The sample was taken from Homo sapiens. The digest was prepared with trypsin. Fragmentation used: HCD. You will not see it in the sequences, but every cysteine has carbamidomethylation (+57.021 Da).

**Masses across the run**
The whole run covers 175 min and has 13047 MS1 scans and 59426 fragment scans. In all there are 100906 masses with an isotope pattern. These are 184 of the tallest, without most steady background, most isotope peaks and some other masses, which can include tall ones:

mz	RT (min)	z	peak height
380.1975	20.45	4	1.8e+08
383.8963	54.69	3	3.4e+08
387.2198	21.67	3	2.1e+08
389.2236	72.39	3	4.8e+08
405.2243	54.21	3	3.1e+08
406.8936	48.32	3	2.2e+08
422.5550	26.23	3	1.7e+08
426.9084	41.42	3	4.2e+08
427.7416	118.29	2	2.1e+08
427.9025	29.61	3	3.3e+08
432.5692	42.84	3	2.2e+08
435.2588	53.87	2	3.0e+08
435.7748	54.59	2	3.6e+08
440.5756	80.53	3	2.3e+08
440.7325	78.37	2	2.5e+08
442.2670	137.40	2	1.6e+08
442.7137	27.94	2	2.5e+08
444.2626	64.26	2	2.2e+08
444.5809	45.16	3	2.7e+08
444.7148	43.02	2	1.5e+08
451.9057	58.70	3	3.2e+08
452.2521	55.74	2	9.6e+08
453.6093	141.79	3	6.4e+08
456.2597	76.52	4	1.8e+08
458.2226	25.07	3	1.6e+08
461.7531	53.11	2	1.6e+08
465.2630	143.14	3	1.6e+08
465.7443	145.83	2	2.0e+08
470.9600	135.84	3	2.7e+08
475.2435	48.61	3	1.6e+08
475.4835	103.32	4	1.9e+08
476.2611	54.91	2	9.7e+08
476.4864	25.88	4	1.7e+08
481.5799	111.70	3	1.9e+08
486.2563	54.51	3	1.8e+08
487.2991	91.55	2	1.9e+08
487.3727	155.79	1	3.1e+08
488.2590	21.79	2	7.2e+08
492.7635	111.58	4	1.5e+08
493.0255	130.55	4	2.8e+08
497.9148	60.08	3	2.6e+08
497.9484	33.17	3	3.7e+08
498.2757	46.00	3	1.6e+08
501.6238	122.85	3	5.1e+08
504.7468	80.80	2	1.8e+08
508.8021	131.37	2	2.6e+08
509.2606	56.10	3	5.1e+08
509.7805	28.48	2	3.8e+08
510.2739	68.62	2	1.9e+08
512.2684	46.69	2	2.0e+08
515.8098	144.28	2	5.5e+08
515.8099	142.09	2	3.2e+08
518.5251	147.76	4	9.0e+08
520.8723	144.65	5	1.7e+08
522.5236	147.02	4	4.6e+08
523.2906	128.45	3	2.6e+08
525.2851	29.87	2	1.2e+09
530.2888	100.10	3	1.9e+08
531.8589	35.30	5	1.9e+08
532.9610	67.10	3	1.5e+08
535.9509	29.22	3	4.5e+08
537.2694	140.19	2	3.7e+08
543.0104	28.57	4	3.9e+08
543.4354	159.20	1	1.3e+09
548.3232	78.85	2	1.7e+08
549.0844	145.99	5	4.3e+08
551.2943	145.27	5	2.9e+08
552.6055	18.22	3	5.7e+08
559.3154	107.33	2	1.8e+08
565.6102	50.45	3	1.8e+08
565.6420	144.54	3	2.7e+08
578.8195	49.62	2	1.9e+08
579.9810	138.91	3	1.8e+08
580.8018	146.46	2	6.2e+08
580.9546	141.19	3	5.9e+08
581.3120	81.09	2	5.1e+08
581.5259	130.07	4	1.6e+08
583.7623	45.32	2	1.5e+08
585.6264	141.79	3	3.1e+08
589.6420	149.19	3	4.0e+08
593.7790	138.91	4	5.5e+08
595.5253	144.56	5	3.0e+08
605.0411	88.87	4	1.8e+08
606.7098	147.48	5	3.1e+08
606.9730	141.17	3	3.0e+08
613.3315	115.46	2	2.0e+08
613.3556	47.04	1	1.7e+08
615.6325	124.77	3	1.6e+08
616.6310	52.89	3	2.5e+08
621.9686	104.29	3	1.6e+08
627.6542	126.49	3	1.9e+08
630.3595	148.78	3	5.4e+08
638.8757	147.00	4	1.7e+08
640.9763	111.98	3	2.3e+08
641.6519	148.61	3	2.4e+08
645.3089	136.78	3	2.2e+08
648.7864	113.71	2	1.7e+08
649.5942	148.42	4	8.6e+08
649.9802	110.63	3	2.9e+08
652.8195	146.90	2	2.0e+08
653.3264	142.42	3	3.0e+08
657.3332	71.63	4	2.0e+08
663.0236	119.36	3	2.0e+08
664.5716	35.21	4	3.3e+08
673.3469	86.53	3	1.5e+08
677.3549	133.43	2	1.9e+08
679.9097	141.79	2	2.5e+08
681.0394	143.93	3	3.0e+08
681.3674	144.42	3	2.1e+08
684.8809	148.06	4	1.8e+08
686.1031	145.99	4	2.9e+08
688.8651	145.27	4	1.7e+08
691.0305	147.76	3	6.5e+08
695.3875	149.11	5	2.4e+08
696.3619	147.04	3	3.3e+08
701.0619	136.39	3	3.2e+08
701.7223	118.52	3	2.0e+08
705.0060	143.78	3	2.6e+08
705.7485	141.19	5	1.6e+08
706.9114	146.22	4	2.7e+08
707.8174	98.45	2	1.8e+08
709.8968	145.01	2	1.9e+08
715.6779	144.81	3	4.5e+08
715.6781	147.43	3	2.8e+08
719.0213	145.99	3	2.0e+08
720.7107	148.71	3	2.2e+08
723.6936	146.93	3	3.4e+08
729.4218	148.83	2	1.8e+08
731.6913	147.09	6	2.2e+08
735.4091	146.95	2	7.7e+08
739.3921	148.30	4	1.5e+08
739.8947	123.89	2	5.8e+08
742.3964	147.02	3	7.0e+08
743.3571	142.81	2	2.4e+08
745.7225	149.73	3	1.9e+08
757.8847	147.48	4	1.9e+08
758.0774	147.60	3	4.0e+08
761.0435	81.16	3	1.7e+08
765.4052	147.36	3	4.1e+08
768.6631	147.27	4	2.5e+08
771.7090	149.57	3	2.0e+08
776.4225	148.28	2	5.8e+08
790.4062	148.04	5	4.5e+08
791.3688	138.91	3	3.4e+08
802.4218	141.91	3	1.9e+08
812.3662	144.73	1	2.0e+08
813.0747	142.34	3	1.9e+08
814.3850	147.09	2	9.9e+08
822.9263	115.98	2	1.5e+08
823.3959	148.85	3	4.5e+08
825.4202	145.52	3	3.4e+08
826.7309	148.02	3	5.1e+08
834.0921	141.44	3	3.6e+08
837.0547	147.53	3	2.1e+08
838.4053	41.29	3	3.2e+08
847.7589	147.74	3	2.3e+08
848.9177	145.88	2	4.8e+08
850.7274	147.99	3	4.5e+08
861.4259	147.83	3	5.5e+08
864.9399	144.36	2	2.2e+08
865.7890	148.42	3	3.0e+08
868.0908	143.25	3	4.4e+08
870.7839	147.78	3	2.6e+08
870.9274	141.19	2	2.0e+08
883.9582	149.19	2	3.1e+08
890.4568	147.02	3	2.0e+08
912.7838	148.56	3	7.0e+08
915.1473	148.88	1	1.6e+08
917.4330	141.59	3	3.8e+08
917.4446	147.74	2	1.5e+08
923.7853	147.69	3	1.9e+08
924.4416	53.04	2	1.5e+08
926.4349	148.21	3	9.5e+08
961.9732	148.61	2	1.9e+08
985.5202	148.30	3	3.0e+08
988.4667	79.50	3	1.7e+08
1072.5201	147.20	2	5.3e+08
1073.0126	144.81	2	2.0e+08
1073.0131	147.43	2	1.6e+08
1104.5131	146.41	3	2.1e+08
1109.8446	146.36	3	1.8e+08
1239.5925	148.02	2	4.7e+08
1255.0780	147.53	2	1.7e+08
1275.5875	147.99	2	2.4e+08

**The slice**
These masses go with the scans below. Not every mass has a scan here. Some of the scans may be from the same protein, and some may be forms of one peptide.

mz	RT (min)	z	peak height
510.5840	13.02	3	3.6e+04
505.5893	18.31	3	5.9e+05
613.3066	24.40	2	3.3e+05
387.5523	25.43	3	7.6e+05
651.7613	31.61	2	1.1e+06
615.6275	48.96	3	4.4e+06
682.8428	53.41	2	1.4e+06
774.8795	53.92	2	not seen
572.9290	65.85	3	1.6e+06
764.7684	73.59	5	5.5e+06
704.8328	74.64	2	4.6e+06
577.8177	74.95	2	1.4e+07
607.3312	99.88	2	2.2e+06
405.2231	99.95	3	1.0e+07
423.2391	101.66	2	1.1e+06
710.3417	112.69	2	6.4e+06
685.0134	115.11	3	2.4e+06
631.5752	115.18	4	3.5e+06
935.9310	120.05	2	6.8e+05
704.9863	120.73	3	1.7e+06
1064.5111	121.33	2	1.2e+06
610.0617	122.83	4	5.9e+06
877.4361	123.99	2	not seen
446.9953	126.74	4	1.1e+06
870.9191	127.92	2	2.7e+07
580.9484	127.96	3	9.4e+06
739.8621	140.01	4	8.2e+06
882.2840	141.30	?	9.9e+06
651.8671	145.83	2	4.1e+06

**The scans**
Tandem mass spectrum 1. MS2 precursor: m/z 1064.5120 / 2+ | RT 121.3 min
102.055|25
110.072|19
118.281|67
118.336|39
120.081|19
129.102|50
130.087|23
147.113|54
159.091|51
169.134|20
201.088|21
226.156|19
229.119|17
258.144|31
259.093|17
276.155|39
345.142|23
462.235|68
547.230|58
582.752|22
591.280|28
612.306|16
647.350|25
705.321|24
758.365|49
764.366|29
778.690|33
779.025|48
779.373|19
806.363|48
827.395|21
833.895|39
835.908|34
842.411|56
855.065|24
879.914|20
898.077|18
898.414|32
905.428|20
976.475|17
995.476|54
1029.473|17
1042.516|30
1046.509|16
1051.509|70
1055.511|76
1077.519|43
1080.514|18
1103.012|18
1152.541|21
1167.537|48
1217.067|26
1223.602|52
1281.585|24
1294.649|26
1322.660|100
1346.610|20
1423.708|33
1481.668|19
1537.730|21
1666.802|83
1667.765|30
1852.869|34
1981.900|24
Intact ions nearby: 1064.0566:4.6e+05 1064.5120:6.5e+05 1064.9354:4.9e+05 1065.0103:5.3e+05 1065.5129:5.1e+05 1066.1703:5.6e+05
Annotation: y1 +K at 147.113, y2 +E at 276.155, y3 +W at 462.235, y4 +E at 591.280, y5 +N at 705.321, y6 +T at 806.363, y7 +V at 905.428, y8 +A at 976.475, y9 +T at 1077.519, y13 at 1481.668, b5 at 647.350, b9 at 1051.509, b10 +T at 1152.541, b11 +A at 1223.602, b11(2+) at 612.306, b12 +V at 1322.660, b13 +T at 1423.708, b14 +N at 1537.730, b15 +E at 1666.802, b15(2+) at 833.895, b16 +W at 1852.869, b17 +E at 1981.900, y1-18 at 129.102, y1-17 at 130.087, y2-18 at 258.144, prec-18(2+) at 1055.511, internal TNE at 345.142, E immonium at 102.055, F immonium at 120.081, W immonium at 159.091
Match: RTFLETSTDTAVTNEWEK, probability 0.99
From: Band 4.1-like protein 3 (EPB41L3, Q9Y2J2)

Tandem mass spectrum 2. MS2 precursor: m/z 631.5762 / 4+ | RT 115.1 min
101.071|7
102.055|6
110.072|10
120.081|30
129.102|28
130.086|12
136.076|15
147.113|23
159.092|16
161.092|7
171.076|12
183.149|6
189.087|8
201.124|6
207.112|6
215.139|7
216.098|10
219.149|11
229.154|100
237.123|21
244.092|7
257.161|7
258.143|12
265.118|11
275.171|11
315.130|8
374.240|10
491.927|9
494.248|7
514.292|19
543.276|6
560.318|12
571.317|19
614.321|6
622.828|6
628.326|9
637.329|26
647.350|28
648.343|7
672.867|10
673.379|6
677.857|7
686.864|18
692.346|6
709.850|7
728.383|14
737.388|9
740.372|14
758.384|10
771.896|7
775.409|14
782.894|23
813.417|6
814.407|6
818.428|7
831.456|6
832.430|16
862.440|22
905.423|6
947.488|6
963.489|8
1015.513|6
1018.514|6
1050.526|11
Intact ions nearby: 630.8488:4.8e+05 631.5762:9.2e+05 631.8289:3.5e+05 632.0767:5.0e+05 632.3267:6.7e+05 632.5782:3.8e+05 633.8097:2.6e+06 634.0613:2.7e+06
Annotation: y1 +K at 147.113, y2 +Q at 275.171, y3 +V at 374.240, y4 +W at 560.318, y5 +S at 647.350, y6 +Q at 775.409, y7 +S at 862.440, y8 +T at 963.489, y9 +S at 1050.526, b12(2+) at 637.329, b13(2+) +V at 686.864, b14(2+) +T at 737.388, b14(3+) at 491.927, y1-18 at 129.102, y1-17 at 130.086, y2-18 at 257.161, y2-17 at 258.143, y6-17 at 758.384, b12-18(2+) at 628.326, b13-18(2+) at 677.857, b14-18(2+) at 728.383, b15-18(2+) at 771.896, a1 at 102.055, a2 at 189.087, internal VT at 201.124, internal SQ at 216.098, Q immonium at 101.071, F immonium at 120.081, W immonium at 159.092
Match: ESARKPTEFIGGVTSTSQSWVQK, probability 0.99
From: Band 4.1-like protein 3 (EPB41L3, Q9Y2J2)

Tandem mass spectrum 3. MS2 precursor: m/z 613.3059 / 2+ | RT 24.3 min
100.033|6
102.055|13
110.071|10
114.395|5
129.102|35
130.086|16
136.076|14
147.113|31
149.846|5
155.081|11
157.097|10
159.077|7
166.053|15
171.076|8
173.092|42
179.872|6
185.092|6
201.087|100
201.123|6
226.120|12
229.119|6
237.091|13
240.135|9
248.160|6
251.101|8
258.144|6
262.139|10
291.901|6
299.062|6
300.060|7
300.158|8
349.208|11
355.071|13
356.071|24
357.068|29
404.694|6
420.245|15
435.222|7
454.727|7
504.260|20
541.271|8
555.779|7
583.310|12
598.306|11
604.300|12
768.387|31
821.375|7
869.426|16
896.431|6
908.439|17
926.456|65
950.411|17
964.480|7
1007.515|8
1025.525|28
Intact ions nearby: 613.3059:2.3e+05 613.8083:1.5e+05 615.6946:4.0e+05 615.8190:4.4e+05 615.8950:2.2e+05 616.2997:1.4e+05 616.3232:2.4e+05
Annotation: y1 +K at 147.113, y2 +T at 248.160, y3 +T at 349.208, y4 +A at 420.245, y5 +Y at 583.310, y7 +GQ at 768.387, y8 +T at 869.426, y8(2+) at 435.222, y9 +G at 926.456, y10 +V at 1025.525, b2 +AE at 201.087, b3 +V at 300.158, y1-18 at 129.102, y1-17 at 130.086, y9-18 at 908.439, y9-18(2+) at 454.727, y10-18 at 1007.515, y10-18(2+) at 504.260, a2 at 173.092, prec-18(2+) at 604.300, internal VG at 157.097, internal GT at 159.077, internal EV-28 at 201.123, internal EV at 229.119, internal VGT-18 at 240.135, internal VGT at 258.144, E immonium at 102.055, Y immonium at 136.076
Match: AEVGTGQYATTK, probability 0.99
From: a variant or close relative of Band 4.1-like protein 3 (EPB41L3, Q9Y2J2)

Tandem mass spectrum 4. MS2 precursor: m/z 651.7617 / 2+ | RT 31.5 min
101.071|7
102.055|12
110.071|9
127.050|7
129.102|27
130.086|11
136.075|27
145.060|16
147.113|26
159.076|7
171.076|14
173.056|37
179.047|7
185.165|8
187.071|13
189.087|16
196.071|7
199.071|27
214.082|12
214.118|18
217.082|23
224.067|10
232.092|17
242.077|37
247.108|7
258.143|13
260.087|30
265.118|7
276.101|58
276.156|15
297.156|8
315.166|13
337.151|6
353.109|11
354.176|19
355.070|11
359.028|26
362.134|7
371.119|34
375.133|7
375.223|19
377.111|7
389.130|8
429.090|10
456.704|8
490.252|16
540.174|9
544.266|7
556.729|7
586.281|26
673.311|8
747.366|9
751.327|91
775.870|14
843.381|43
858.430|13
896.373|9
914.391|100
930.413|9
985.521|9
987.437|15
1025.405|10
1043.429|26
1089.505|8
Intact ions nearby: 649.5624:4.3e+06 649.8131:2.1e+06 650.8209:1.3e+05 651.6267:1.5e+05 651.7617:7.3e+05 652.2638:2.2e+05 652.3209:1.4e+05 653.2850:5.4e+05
Annotation: y1 +K at 147.113, y2 +E at 276.156, y3 +V at 375.223, y4 +D at 490.252, y6 +TC at 751.327, y7 +Y at 914.391, y8 +E at 1043.429, b2 +DG at 173.056, b3 +S at 260.087, b4 +E at 389.130, y1-18 at 129.102, y1-17 at 130.086, y2-18 at 258.143, y7-18 at 896.373, y9-18(2+) at 556.729, b3-18 at 242.077, b4-18 at 371.119, a2 at 145.060, a3 at 232.092, internal SE-28 at 189.087, internal SE-18 at 199.071, internal SE at 217.082, internal YT-18 at 247.108, internal YT at 265.118, internal CDV at 375.133, internal TCD at 377.111, internal YTCD at 540.174, E immonium at 102.055, Y immonium at 136.075
Match: DGSEYTCDVEK, probability 0.99
From: Band 4.1-like protein 3 (EPB41L3, Q9Y2J2)

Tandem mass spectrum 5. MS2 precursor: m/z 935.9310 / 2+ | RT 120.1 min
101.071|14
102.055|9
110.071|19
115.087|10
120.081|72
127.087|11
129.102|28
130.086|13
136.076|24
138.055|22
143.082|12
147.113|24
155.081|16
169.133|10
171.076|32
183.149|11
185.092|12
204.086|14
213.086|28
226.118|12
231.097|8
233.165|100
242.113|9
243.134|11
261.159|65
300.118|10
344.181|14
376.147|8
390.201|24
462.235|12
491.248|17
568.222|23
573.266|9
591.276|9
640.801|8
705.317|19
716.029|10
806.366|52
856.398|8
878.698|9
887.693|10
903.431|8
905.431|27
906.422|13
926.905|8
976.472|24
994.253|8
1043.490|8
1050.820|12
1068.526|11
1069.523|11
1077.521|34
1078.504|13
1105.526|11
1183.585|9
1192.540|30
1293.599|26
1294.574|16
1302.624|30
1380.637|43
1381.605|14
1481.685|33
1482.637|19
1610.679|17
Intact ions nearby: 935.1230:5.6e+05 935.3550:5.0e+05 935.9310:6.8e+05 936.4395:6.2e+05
Against scan 1, this peptide measures about 257.16 Da lighter. Recurring here: that scan's y3, y4, y5, y6, y7, y8, y9 and y13.
Annotation: y1 +K at 147.113, y3 +WE at 462.235, y4 +E at 591.276, y5 +N at 705.317, y6 +T at 806.366, y7 +V at 905.431, y8 +A at 976.472, y9 +T at 1077.521, y10 +D at 1192.540, y11 +T at 1293.599, y12 +S at 1380.637, y13 +T at 1481.685, b2 +FL at 261.159, b3 +E at 390.201, b4 +T at 491.248, y1-18 at 129.102, y1-17 at 130.086, y4-18 at 573.266, a2 at 233.165, internal ET-18 at 213.086, internal ET at 231.097, internal LE at 243.134, internal LET at 344.181, E immonium at 102.055, F immonium at 120.081
Match: FLETSTDTAVTNEWEK, probability 0.90
From: Band 4.1-like protein 3 (EPB41L3, Q9Y2J2)

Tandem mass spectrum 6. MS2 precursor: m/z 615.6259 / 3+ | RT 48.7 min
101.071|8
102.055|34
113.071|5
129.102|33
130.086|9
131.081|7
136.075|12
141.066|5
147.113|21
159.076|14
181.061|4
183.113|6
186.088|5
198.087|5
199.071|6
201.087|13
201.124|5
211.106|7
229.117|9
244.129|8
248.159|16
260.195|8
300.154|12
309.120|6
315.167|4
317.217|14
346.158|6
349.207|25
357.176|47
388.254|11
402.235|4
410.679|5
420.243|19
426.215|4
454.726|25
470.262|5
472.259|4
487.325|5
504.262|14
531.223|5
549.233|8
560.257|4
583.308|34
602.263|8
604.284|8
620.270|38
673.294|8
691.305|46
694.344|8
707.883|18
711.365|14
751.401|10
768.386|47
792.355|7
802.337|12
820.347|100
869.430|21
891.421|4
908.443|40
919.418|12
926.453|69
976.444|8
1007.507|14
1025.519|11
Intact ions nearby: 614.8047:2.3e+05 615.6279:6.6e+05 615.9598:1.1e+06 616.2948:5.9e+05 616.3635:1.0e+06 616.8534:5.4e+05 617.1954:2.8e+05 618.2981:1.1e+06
Compared with scan 3, this peptide measures about 619.26 Da heavier. Shared peaks include that scan's y2, y3, y4, y5, y7, y8, y9 and y10. Shifted by that mass: scan 3's b2 to 820.347 (b8 here), b3 to 919.418 (b9 here).
Annotation: y1 +K at 147.113, y2 +T at 248.159, y3 +T at 349.207, y4 +A at 420.243, y5 +Y at 583.308, y6 +Q at 711.365, y7 +G at 768.386, y8 +T at 869.430, y9 +G at 926.453, y10 +V at 1025.519, b2 +KD at 244.129, b5 +SMS at 549.233, b6 +A at 620.270, b7 +A at 691.305, b7(2+) at 346.158, b8 +E at 820.347, b8(2+) at 410.679, b9 +V at 919.418, b10 +G at 976.444, y1-18 at 129.102, y1-17 at 130.086, y4-18 at 402.235, y6-17 at 694.344, y8-18(2+) at 426.215, y9-18 at 908.443, y9-18(2+) at 454.726, y10-18 at 1007.507, y10-18(2+) at 504.262, b5-18 at 531.223, b6-18 at 602.263, b7-18 at 673.294, b8-18 at 802.337, a8 at 792.355, a9 at 891.421, internal SA-28 at 131.081, internal SA-18 at 141.066, internal SA at 159.076, internal GQ at 186.088, internal AE at 201.087, internal EV-28 at 201.124, internal EV-18 at 211.106, internal EV at 229.117, internal AEV at 300.154, internal VGTG at 315.167, internal AEVG at 357.176, Q immonium at 101.071, E immonium at 102.055, Y immonium at 136.075
Match: KDSMSAAEVGTGQYATTK, probability 0.99
From: a variant or close relative of Band 4.1-like protein 3 (EPB41L3, Q9Y2J2)

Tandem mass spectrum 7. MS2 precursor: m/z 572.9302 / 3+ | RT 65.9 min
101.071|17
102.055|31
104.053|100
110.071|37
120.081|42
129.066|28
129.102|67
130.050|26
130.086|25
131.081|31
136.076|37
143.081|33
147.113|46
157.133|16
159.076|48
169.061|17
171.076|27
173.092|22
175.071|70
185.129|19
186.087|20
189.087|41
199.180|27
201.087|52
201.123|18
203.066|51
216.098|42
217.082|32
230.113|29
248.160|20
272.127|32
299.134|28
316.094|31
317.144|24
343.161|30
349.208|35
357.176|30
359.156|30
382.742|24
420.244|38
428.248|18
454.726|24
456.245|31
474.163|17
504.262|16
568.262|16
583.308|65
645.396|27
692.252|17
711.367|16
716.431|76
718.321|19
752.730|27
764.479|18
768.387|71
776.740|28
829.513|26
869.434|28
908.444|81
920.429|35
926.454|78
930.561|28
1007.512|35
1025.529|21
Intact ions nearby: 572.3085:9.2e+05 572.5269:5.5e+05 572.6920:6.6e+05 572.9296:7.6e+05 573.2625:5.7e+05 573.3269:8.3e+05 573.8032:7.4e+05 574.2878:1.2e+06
Relative to scan 6, this peptide measures about 128.09 Da lighter. Recurring here: that scan's y3, y4, y5, y6, y7, y8, y9 and y10. Shifted by that mass: that scan's b8 to 692.252 (b7 here).
Annotation: y1 +K at 147.113, y2 +T at 248.160, y3 +T at 349.208, y4 +A at 420.244, y5 +Y at 583.308, y6 +Q at 711.367, y7 +G at 768.387, y8 +T at 869.434, y9 +G at 926.454, y10 +V at 1025.529, b2 +DS at 203.066, b7 at 692.252, y1-18 at 129.102, y1-17 at 130.086, y9-18 at 908.444, y9-18(2+) at 454.726, y10-18 at 1007.512, y10-18(2+) at 504.262, b3-18 at 316.094, b5-18 at 474.163, a2 at 175.071, internal SA-28 at 131.081, internal AA at 143.081, internal SA at 159.076, internal AT at 173.092, internal GQ at 186.087, internal AE at 201.087, internal GTG at 216.098, internal SAA at 230.113, internal AEVG at 357.176, internal SAAE at 359.156, Q immonium at 101.071, E immonium at 102.055, M immonium at 104.053, Y immonium at 136.076
Match: DSMSAAEVGTGQYATTK, probability 0.99
From: a variant or close relative of Band 4.1-like protein 3 (EPB41L3, Q9Y2J2)

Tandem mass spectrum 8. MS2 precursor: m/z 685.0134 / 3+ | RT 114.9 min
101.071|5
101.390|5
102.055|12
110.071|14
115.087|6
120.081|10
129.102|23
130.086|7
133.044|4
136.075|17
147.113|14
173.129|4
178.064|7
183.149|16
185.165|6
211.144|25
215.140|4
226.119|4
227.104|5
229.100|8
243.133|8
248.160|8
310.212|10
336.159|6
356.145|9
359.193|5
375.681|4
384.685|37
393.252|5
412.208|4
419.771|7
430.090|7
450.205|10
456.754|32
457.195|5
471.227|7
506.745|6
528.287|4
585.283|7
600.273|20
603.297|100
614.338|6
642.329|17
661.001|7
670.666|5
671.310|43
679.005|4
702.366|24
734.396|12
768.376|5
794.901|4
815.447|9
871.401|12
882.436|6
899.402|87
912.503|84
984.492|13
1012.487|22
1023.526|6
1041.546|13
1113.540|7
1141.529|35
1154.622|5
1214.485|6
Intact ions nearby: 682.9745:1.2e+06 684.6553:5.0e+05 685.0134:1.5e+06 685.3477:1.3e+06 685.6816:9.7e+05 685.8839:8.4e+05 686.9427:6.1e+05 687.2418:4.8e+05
Annotation: y1 +K at 147.113, y2 +T at 248.160, y5 +PEE at 603.297, y6 +V at 702.366, y7 +L at 815.447, y8 +P at 912.503, y8(2+) at 456.754, y9 +E at 1041.546, y10 +I at 1154.622, b5 at 600.273, b6 +A at 671.310, b6(2+) at 336.159, b7(2+) +P at 384.685, b8 +M at 899.402, b8(2+) at 450.205, b9 +I at 1012.487, b9(2+) at 506.745, b10 +E at 1141.529, y1-18 at 129.102, y1-17 at 130.086, y3-18 at 359.193, y5-18 at 585.283, y9-18 at 1023.526, b7-18(2+) at 375.681, a9 at 984.492, a10 at 1113.540, prec-18(3+) at 679.005, internal PL-28 at 183.149, internal PL at 211.144, internal IE-28 at 215.140, internal EP at 227.104, internal PM at 229.100, internal IE at 243.133, internal PLV at 310.212, internal PEE at 356.145, internal PEET at 457.195, internal PMIE at 471.227, Q immonium at 101.071, E immonium at 102.055
Match: ARQEDAPMIEPLVPEETK, probability 0.99
From: Band 4.1-like protein 3 (EPB41L3, Q9Y2J2)

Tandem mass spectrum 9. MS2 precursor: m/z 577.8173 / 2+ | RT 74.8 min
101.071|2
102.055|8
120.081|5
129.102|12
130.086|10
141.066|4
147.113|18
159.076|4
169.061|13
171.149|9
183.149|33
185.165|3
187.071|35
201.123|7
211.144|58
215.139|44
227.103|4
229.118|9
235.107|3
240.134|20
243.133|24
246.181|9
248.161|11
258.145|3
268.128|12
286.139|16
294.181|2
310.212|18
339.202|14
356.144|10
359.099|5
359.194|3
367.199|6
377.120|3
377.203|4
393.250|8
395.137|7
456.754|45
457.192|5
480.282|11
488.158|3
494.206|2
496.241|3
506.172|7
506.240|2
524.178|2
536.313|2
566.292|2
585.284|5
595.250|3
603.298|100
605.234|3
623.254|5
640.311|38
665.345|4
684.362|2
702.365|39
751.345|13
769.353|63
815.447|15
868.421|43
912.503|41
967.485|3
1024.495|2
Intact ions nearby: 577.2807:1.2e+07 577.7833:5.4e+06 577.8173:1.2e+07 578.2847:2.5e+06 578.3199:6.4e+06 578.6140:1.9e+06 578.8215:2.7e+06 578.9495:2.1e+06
Against scan 8, this peptide measures about 898.40 Da lighter. Recurring here: scan 8's y1, y2, y5, y6, y7, y8 and y8(2+). Moved by the same mass: that scan's b10 to 243.133 (b2 here).
Annotation: y1 +K at 147.113, y2 +T at 248.161, y3 +E at 377.203, y4 +E at 506.240, y5 +P at 603.298, y6 +V at 702.365, y7 +L at 815.447, y8 +P at 912.503, y8(2+) at 456.754, b2 +IE at 243.133, y1-18 at 129.102, y1-17 at 130.086, y3-18 at 359.194, y5-18 at 585.284, y6-18 at 684.362, a2 at 215.139, internal PLV at 310.212, internal PEE at 356.144, internal PEET at 457.192, internal PLVPEE at 665.345, E immonium at 102.055
Match: IEPLVPEETK, probability 0.99
From: Band 4.1-like protein 3 (EPB41L3, Q9Y2J2)

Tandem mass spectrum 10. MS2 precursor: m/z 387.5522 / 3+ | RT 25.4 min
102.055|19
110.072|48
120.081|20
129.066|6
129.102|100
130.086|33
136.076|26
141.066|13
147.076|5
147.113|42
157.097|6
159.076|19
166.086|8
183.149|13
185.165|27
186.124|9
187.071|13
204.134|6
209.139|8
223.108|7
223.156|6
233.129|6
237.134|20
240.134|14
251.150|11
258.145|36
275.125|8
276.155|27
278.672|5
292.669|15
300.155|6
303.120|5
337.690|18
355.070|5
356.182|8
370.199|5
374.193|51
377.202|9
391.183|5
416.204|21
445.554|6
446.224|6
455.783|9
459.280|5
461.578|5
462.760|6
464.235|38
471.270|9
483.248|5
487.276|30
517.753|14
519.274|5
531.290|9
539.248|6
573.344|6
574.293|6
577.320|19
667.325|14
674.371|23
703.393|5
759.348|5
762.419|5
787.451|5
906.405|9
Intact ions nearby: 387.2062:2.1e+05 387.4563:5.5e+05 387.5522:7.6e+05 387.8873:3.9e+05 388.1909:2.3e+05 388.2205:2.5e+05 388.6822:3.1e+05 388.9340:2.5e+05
Annotation: y1 +K at 147.113, y2 +E at 276.155, y3 +T at 377.202, y4 +S at 464.235, y5 +L at 577.320, y6 +P at 674.371, y6(2+) at 337.690, y7 +L at 787.451, y8(2+) +H at 462.760, y9(2+) +H at 531.290, b2 +VH at 237.134, b3 +H at 374.193, b4 +L at 487.276, b5(2+) +P at 292.669, y1-18 at 129.102, y1-17 at 130.086, y2-18 at 258.145, y4-18 at 446.224, b3-18 at 356.182, a2 at 209.139, a4 at 459.280, internal HL-28 at 223.156, internal HL at 251.150, internal HH at 275.125, E immonium at 102.055, H immonium at 110.072
Match: VHHLPLSTEK, probability 0.99
From: Band 4.1-like protein 3 (EPB41L3, Q9Y2J2)

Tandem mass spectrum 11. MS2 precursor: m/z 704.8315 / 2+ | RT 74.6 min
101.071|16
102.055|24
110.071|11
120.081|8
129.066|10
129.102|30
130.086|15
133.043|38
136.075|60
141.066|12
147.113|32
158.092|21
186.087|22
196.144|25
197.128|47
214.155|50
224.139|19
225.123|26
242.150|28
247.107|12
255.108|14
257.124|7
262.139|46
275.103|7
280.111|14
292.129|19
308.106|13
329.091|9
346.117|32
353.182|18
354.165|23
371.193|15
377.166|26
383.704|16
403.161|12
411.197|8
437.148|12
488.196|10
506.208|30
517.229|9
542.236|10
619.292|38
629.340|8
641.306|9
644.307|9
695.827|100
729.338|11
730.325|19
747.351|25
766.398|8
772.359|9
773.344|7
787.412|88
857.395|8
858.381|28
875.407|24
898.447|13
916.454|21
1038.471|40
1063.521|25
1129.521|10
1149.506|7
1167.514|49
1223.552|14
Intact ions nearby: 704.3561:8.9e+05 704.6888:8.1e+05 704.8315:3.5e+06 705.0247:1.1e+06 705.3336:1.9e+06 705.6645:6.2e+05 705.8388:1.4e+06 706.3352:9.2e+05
Annotation: y1 +K at 147.113, y2 +D at 262.139, y3 +D at 377.166, y4 +E at 506.208, y5 +L at 619.292, y6 +Q at 747.351, y7 +Q at 875.407, y8 +Y at 1038.471, y9 +E at 1167.514, b2 +QL at 242.150, b3 +E at 371.193, y1-18 at 129.102, y1-17 at 130.086, y4-18 at 488.196, y6-18 at 729.338, y6-17 at 730.325, y7-18 at 857.395, y7-17 at 858.381, y9-18 at 1149.506, b2-18 at 224.139, b2-17 at 225.123, b3-18 at 353.182, b3-17 at 354.165, b4-17 at 517.229, b5-18 at 644.307, b6-18 at 772.359, b6-17 at 773.344, b9-18 at 1129.521, a1 at 101.071, a2 at 214.155, prec-18(2+) at 695.827, internal QQ at 257.124, internal YQ at 292.129, E immonium at 102.055, Y immonium at 136.075
Match: QLEYQQLEDDK, probability 0.99
From: Band 4.1-like protein 3 (EPB41L3, Q9Y2J2)

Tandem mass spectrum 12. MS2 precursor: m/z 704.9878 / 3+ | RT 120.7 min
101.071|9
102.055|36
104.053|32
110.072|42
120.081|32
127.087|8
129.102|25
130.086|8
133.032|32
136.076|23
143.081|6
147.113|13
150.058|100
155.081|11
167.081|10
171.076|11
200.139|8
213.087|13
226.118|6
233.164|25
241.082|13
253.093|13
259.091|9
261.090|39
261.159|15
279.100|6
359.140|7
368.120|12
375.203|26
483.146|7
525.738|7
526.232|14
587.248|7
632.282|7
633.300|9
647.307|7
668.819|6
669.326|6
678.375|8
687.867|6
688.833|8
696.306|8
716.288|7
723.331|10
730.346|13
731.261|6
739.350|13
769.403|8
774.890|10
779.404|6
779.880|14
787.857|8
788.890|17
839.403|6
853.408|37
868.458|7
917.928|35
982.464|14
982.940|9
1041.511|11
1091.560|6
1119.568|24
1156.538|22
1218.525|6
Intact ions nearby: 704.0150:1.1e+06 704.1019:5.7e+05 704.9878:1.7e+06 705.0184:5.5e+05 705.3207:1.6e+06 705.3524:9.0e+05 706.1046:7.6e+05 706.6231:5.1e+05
Annotation: y1 +M at 150.058, y2 +E at 279.100, b2 +LF at 261.159, b3 +N at 375.203, b7 at 769.403, b8 +V at 868.458, b10 +NH at 1119.568, b12(2+) +PC at 688.833, b13(2+) +T at 739.350, b14(2+) +V at 788.890, b15(2+) +E at 853.408, b16(2+) +E at 917.928, y2-18 at 261.090, b13-18(2+) at 730.346, b14-18(2+) at 779.880, a2 at 233.164, internal EE-18 at 241.082, internal EE at 259.091, internal PCT at 359.140, internal PCTVE at 587.248, internal PCTVEE at 716.288, E immonium at 102.055, M immonium at 104.053, H immonium at 110.072, F immonium at 120.081
Match: LFNISGHVNHPCTVEEEM, probability 0.99
From: NADH dehydrogenase [ubiquinone] flavoprotein 1, mitochondrial (NDUFV1, P49821)

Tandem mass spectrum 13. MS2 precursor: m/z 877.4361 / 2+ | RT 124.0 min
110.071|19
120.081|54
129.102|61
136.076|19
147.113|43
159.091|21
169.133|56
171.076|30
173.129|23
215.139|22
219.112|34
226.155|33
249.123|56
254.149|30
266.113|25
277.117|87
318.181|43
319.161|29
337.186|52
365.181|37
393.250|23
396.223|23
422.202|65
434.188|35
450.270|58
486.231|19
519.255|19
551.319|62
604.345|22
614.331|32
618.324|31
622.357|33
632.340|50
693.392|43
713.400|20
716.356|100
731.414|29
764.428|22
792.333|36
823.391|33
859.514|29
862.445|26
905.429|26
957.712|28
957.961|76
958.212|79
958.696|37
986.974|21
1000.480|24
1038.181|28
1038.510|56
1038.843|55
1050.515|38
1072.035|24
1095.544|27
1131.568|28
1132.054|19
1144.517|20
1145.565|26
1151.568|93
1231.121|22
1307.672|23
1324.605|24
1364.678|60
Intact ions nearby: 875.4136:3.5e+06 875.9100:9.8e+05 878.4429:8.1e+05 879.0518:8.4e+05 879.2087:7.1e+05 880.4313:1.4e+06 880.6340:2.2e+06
Relative to scan 2, this peptide measures about 769.42 Da lighter. Recurring here: that scan's y1, y7 and y9.
Annotation: y1 +K at 147.113, y7 at 862.445, y9 +ST at 1050.515, y10 +T at 1151.568, y12 +GV at 1307.672, y13 +G at 1364.678, b2 +EF at 277.117, y1-18 at 129.102, b5-18 at 486.231, a2 at 249.123, internal FIG at 318.181, F immonium at 120.081, W immonium at 159.091
Match: EFIGGVTSTSQSWVQK, probability 0.90
From: Band 4.1-like protein 3 (EPB41L3, Q9Y2J2)

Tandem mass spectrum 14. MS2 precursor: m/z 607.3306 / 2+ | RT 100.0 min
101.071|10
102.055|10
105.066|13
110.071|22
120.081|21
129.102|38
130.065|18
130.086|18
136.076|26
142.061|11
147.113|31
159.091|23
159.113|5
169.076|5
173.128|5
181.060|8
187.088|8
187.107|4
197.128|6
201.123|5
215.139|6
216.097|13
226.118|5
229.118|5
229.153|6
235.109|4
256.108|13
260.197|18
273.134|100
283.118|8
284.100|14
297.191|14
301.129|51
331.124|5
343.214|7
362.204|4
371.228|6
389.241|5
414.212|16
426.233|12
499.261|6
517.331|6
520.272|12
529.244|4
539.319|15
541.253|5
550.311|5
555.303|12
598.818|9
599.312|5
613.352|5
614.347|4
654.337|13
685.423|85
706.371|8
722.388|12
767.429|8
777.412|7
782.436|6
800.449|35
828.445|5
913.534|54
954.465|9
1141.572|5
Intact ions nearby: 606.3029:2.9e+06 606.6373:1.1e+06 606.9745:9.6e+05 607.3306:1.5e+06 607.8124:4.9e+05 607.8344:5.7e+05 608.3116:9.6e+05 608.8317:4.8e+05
Annotation: y1 +K at 147.113, y2 +I at 260.197, y3 +E at 389.241, y4 +K at 517.331, y6 +PA at 685.423, y6(2+) at 343.214, y7 +D at 800.449, y8 +L at 913.534, y9(2+) +W at 550.311, b2 +NW at 301.129, b3 +L at 414.212, b4 +D at 529.244, b8 at 954.465, y1-18 at 129.102, y1-17 at 130.086, y3-18 at 371.228, y7-18 at 782.436, b2-18 at 283.118, b2-17 at 284.100, a2 at 273.134, prec-17(2+) at 598.818, internal LD-28 at 201.123, internal LD at 229.118, internal PAK at 297.191, internal PAKE at 426.233, internal PAKEI at 539.319, E immonium at 102.055, W immonium at 159.091
Match: NWLDPAKEIK, probability 0.99
From: Band 4.1-like protein 3 (EPB41L3, Q9Y2J2) (or a close relative)

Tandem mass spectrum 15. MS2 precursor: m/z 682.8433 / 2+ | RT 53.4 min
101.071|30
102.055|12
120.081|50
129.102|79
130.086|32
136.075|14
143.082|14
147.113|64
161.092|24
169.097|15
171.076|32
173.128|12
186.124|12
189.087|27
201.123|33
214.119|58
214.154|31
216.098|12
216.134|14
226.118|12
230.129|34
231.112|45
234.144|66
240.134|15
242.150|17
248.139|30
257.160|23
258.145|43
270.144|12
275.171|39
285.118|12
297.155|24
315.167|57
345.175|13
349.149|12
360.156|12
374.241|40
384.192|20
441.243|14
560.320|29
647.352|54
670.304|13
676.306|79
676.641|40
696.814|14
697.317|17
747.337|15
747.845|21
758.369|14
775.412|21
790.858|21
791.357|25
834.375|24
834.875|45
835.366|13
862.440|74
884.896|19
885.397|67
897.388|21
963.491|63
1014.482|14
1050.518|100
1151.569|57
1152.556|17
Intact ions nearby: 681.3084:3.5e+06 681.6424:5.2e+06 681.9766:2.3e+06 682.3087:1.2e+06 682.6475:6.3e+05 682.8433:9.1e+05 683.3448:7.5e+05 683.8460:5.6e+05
Compared with scan 13, the neutral mass is about 389.19 Da lighter. Shared peaks include that scan's y1, y7, y9 and y10.
Annotation: y1 +K at 147.113, y2 +Q at 275.171, y3 +V at 374.241, y4 +W at 560.320, y5 +S at 647.352, y6 +Q at 775.412, y7 +S at 862.440, y8 +T at 963.491, y9 +S at 1050.518, y10 +T at 1151.569, b3 +GGV at 214.119, b4 +T at 315.167, y1-18 at 129.102, y1-17 at 130.086, y2-18 at 257.160, y2-17 at 258.145, b4-18 at 297.155, b5-18 at 384.192, a3 at 186.124, internal TS-28 at 161.092, internal TS-18 at 171.076, internal VT-28 at 173.128, internal TS at 189.087, internal VT at 201.123, internal SQ at 216.098, internal GVTS at 345.175, Q immonium at 101.071
Match: GGVTSTSQSWVQK, probability 0.99
From: Band 4.1-like protein 3 (EPB41L3, Q9Y2J2)

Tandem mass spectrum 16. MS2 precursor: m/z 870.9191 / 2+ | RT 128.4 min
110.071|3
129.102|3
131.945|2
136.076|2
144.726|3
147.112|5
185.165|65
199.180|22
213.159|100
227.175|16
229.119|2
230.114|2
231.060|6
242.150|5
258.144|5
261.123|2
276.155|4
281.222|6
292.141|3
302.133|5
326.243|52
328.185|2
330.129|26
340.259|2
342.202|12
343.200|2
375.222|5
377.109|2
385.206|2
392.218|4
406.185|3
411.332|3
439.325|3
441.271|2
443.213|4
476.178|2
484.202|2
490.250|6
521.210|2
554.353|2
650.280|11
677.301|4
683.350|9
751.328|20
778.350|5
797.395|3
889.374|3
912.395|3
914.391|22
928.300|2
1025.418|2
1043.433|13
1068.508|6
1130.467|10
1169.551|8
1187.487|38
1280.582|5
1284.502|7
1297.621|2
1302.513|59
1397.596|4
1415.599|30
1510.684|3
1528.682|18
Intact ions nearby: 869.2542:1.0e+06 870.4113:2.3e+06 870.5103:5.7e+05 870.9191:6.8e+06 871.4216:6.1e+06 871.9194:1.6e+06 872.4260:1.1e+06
Compared with scan 4, this peptide measures about 438.31 Da heavier. The peaks in common include that scan's y1, y2, y3, y4, y6, y7 and y8.
Annotation: y1 +K at 147.112, y2 +E at 276.155, y3 +V at 375.222, y4 +D at 490.250, y5 +C at 650.280, y6 +T at 751.328, y7 +Y at 914.391, y8 +E at 1043.433, y9 +S at 1130.467, y10 +G at 1187.487, y11 +D at 1302.513, y12 +L at 1415.599, y13 +L at 1528.682, b2 +VI at 213.159, b3 +L at 326.243, b4 +L at 439.325, b5 +D at 554.353, y1-18 at 129.102, y2-18 at 258.144, y8-18 at 1025.418, y11-18 at 1284.502, y12-18 at 1397.596, a2 at 185.165, a4 at 411.332, internal IL-28 at 199.180, internal IL at 227.175, internal LD at 229.119, internal ILL at 340.259, internal LLD at 342.202, internal TCD at 377.109, internal TCDV at 476.178, Y immonium at 136.076
Match: VILLDGSEYTCDVEK, probability 0.99
From: Band 4.1-like protein 3 (EPB41L3, Q9Y2J2)

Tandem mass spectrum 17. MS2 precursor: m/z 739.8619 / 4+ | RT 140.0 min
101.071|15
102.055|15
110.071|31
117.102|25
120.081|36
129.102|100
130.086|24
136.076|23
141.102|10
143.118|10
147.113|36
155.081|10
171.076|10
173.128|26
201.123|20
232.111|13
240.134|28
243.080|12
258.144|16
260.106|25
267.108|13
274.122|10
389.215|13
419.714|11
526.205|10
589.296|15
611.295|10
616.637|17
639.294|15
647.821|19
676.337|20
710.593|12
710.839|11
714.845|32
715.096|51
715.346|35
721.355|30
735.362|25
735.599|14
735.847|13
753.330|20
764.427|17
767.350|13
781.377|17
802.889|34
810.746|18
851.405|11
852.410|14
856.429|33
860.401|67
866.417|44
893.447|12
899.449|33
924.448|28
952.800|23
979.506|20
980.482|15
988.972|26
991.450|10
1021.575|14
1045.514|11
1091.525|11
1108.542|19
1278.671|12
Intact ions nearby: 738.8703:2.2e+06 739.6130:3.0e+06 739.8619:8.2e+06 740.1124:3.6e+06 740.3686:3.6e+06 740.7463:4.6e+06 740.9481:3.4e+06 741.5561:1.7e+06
Annotation: y1 +K at 147.113, y3 +NQ at 389.215, y5 +AE at 589.296, y11(2+) at 647.821, y12(2+) +F at 721.355, y13(2+) +Y at 802.889, y14(2+) +D at 860.401, y15(2+) +K at 924.448, y15(3+) at 616.637, y16(2+) +E at 988.972, y17(2+) +L at 1045.514, y20(3+) +LNL at 810.746, y22(3+) +EH at 899.449, y23(3+) +C at 952.800, y23(4+) at 714.845, b2 +VC at 260.106, b4 +EH at 526.205, b5 +L at 639.294, b6 +N at 753.330, b7 +L at 866.417, b8 +L at 979.506, b9 +E at 1108.542, b11(2+) +KD at 676.337, y1-18 at 129.102, y1-17 at 130.086, y2-17 at 258.144, b9-17 at 1091.525, b14-17(2+) at 851.405, a2 at 232.111, a5 at 611.295, prec-17(4+) at 735.362, internal EH at 267.108, Q immonium at 101.071, E immonium at 102.055, H immonium at 110.071, F immonium at 120.081, Y immonium at 136.076, y23(4+)+i at 715.096, y23(4+)+2i at 715.346
Match: VCEHLNLLEKDYFGLTYRDAENQK at M+1, probability 0.99
From: Band 4.1-like protein 3 (EPB41L3, Q9Y2J2)

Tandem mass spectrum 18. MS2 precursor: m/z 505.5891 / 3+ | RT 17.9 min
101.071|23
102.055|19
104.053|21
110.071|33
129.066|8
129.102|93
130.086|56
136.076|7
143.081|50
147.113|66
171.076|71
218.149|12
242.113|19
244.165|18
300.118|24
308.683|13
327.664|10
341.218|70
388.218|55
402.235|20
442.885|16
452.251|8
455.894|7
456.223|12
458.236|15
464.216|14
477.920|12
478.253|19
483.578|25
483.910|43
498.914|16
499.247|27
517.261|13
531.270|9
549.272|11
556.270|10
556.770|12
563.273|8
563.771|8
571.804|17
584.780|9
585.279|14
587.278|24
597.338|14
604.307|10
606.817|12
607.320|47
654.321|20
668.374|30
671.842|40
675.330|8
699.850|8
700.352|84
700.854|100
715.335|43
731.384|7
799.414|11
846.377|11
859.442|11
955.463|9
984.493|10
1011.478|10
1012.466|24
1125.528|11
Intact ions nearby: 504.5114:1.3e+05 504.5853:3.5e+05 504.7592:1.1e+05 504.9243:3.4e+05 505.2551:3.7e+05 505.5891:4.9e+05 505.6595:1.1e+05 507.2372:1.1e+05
Annotation: y1 +K at 147.113, y2 +P at 244.165, y3 +P at 341.218, y5 +QQ at 597.338, y6 +A at 668.374, y7 +M at 799.414, b4 at 458.236, b5 +E at 587.278, b6 +Q at 715.335, b7 +M at 846.377, y1-18 at 129.102, y1-17 at 130.086, y4-17 at 452.251, prec-18(3+) at 499.247, Q immonium at 101.071, E immonium at 102.055, M immonium at 104.053
Match: ARTEEQMAQQPPK at M+1, probability 0.90
From: GRAM domain-containing protein 4 (GRAMD4, Q6IC98)

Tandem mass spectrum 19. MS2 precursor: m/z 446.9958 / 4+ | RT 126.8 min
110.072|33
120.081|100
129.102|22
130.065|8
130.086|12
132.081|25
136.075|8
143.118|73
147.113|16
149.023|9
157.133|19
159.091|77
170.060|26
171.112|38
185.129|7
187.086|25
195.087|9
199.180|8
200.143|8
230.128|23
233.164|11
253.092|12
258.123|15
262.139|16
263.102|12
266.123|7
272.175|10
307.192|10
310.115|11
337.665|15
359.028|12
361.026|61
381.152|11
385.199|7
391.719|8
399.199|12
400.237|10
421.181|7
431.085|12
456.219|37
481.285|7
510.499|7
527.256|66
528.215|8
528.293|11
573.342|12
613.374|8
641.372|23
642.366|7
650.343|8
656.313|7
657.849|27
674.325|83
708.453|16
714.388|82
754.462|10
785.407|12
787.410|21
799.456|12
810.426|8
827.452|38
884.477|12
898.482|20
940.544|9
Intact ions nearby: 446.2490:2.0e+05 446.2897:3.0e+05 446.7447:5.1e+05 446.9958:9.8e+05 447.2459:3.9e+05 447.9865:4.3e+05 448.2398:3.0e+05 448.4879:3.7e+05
Annotation: y1 +K at 147.113, y2 +D at 262.139, y3 +H at 399.199, y4 +G at 456.219, y5 +A at 527.256, y6 +F at 674.325, y6(2+) at 337.665, y7 +I at 787.410, y12(2+) at 657.849, y13(2+) +L at 714.388, b2 +VA at 171.112, b7 at 827.452, b8 +G at 884.477, y1-18 at 129.102, y1-17 at 130.086, y6-18 at 656.313, y7-18(2+) at 385.199, b7-17 at 810.426, a2 at 143.118, a7 at 799.456, internal GH at 195.087, internal AW-28 at 230.128, internal HD at 253.092, internal AW at 258.123, internal AGH at 266.123, internal GHD at 310.115, internal AGHD at 381.152, H immonium at 110.072, F immonium at 120.081, W immonium at 159.091
Match: VAWLNRSGIIFAGHDK at M+1, probability 0.90
From: Limbic system-associated membrane protein (LSAMP, Q13449)

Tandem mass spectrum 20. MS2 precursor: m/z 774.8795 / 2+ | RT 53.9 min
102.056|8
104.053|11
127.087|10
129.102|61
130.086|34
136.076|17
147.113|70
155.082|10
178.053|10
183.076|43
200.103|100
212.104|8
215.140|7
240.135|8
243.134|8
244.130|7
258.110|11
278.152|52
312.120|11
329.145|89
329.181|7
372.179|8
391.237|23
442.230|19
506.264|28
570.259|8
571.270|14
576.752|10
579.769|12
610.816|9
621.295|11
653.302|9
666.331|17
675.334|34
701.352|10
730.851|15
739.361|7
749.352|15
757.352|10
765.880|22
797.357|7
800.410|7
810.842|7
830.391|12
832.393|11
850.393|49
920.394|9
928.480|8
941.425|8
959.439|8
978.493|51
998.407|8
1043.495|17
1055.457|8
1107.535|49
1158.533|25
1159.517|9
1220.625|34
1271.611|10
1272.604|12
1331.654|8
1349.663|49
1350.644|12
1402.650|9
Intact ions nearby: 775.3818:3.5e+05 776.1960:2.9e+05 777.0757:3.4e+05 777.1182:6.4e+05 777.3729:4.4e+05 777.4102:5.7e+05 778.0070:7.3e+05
Annotation: y1 +K at 147.113, y2 +M at 278.152, y3 +L at 391.237, y4 +D at 506.264, y5 +D at 621.295, y6 +Q at 749.352, y7 +T at 850.393, y8 +K at 978.493, y9 +E at 1107.535, y10 +L at 1220.625, y10(2+) at 610.816, y11 +E at 1349.663, y11(2+) at 675.334, y12(2+) +Q at 739.361, b2 +AQ at 200.103, b3 +E at 329.145, b4 +L at 442.230, b5 +E at 571.270, b7 +KT at 800.410, b8 +Q at 928.480, b9 +D at 1043.495, b10 +D at 1158.533, b10(2+) at 579.769, b11 +L at 1271.611, b12 +M at 1402.650, y1-18 at 129.102, y1-17 at 130.086, y7-18 at 832.393, y11-18 at 1331.654, y11-18(2+) at 666.331, y12-17(2+) at 730.851, b2-17 at 183.076, b3-17 at 312.120, prec-18(2+) at 765.880, internal EL-28 at 215.140, internal EL at 243.134, internal QE at 258.110, internal ELE at 372.179, E immonium at 102.056, M immonium at 104.053, b11+i at 1272.604
Match: AQELEKTQDDLMK, probability 0.99
From: Band 4.1-like protein 3 (EPB41L3, Q9Y2J2)

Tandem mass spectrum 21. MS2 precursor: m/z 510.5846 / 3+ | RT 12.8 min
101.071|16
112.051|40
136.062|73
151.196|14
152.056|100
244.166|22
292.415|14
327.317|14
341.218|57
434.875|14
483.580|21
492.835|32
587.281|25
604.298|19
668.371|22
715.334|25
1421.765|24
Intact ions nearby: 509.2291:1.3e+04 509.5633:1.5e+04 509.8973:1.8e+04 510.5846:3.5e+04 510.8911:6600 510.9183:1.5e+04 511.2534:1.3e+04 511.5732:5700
Annotation: y2 +PK at 244.166, y3 +P at 341.218, y6 +AQQ at 668.371, y11(3+) at 434.875, b5 at 587.281, b6 +Q at 715.334, Q immonium at 101.071
Match: ARTEEQM[+15.9949]AQQPPK, probability 0.90
From: GRAM domain-containing protein 4 (GRAMD4, Q6IC98)

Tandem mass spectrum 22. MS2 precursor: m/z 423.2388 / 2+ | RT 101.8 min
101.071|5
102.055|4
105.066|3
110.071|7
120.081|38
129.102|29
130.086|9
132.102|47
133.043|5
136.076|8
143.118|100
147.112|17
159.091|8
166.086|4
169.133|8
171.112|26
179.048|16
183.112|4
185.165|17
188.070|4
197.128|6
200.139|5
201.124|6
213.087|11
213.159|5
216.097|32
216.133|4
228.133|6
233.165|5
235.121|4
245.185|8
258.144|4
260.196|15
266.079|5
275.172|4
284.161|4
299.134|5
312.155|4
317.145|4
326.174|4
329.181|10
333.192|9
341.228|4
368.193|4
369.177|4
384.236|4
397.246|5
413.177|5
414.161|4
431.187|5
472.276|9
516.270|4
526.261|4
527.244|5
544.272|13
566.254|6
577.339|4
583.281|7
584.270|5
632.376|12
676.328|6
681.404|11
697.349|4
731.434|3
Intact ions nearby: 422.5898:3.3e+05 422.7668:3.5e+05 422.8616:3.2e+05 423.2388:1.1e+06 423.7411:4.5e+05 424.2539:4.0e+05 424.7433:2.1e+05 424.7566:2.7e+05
Annotation: y1 +I at 132.102, y2 +L at 245.185, b2 +GI at 171.112, b3 +S at 258.144, b4-18 at 368.193, b4-17 at 369.177, b6-18 at 583.281, b6-17 at 584.270, b7-17 at 697.349, a2 at 143.118, internal SQT-18 at 299.134, internal SQT at 317.145, internal ISQ at 329.181, internal SQTN at 431.187, Q immonium at 101.071
Match: GISQTNLI, probability 0.90
From: Band 4.1-like protein 3 (EPB41L3, Q9Y2J2)

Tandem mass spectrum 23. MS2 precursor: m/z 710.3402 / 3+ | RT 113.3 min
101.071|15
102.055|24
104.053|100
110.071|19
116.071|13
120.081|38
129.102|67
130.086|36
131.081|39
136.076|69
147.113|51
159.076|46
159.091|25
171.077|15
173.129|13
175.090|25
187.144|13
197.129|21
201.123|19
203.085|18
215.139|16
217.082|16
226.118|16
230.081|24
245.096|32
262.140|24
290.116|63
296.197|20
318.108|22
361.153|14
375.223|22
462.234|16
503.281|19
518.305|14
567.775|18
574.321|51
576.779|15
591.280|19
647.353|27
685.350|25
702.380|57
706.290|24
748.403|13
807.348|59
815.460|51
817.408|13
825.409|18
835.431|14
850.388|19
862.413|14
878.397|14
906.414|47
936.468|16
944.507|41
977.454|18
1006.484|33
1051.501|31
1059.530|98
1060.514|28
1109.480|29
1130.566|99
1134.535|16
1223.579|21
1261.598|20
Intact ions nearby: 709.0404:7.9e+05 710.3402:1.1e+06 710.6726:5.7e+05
Relative to scan 1, this peptide measures about 0.99 Da heavier. The peaks in common include that scan's b5, b9, b11, y1, y3 and y4. Shifted by that mass: that scan's y6 to 807.348, y7 to 906.414, y8 to 977.454.
Annotation: y1 +K at 147.113, y3 +WE at 462.234, y4 +E at 591.280, y6 +TN[+0.9840] at 807.348, y7 +V at 906.414, y8 +A at 977.454, b4 at 518.305, b5 +E at 647.353, b6 +T at 748.403, b7 +S at 835.431, b8 +T at 936.468, b9 +D at 1051.501, b10(2+) +T at 576.779, b11 +A at 1223.579, y1-18 at 129.102, y1-17 at 130.086, y9-18 at 1060.514, b7-18 at 817.408, b10-18 at 1134.535, b10-18(2+) at 567.775, E immonium at 102.055, F immonium at 120.081, W immonium at 159.091
Match: RTFLETSTDTAVTN[+0.9840]EWEK, probability 0.98
From: Band 4.1-like protein 3 (EPB41L3, Q9Y2J2)

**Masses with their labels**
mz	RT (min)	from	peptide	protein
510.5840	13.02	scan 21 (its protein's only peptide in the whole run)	ARTEEQM[+15.9949]AQQPPK	GRAMD4 (rests on one peptide)
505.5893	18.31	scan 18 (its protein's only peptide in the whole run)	ARTEEQMAQQPPK at M+1	GRAMD4 (rests on one peptide)
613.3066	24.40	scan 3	AEVGTGQYATTK	a variant or close relative of EPB41L3
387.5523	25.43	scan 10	VHHLPLSTEK	EPB41L3
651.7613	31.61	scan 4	DGSEYTCDVEK	EPB41L3
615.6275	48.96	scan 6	KDSMSAAEVGTGQYATTK	a variant or close relative of EPB41L3
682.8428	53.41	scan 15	GGVTSTSQSWVQK	EPB41L3
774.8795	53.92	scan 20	AQELEKTQDDLMK	EPB41L3
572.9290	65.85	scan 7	DSMSAAEVGTGQYATTK	a variant or close relative of EPB41L3
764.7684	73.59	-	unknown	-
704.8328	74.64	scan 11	QLEYQQLEDDK	EPB41L3
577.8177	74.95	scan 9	IEPLVPEETK	EPB41L3
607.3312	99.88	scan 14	NWLDPAKEIK	EPB41L3 (or a close relative)
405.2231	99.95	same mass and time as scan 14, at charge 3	NWLDPAKEIK	EPB41L3 (or a close relative)
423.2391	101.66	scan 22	GISQTNLI	EPB41L3
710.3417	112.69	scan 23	RTFLETSTDTAVTN[+0.9840]EWEK	EPB41L3
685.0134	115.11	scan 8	ARQEDAPMIEPLVPEETK	EPB41L3
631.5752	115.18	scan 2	ESARKPTEFIGGVTSTSQSWVQK	EPB41L3
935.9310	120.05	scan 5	FLETSTDTAVTNEWEK	EPB41L3
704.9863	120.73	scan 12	LFNISGHVNHPCTVEEEM	NDUFV1
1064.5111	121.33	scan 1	RTFLETSTDTAVTNEWEK	EPB41L3
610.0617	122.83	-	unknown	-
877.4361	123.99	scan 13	EFIGGVTSTSQSWVQK	EPB41L3
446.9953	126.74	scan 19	VAWLNRSGIIFAGHDK at M+1	LSAMP
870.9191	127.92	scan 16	VILLDGSEYTCDVEK	EPB41L3
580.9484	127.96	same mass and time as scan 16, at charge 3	VILLDGSEYTCDVEK	EPB41L3
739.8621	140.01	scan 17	VCEHLNLLEKDYFGLTYRDAENQK at M+1	EPB41L3
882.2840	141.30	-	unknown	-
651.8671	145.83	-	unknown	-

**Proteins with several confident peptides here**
- Scans 1, 2, 3, 4, 5, 6, 7, 8, 9, 10, 11, 13, 14, 15, 16, 17, 20, 22 and 23: 18 peptides of Band 4.1-like protein 3 (EPB41L3, Q9Y2J2) or of its close relatives.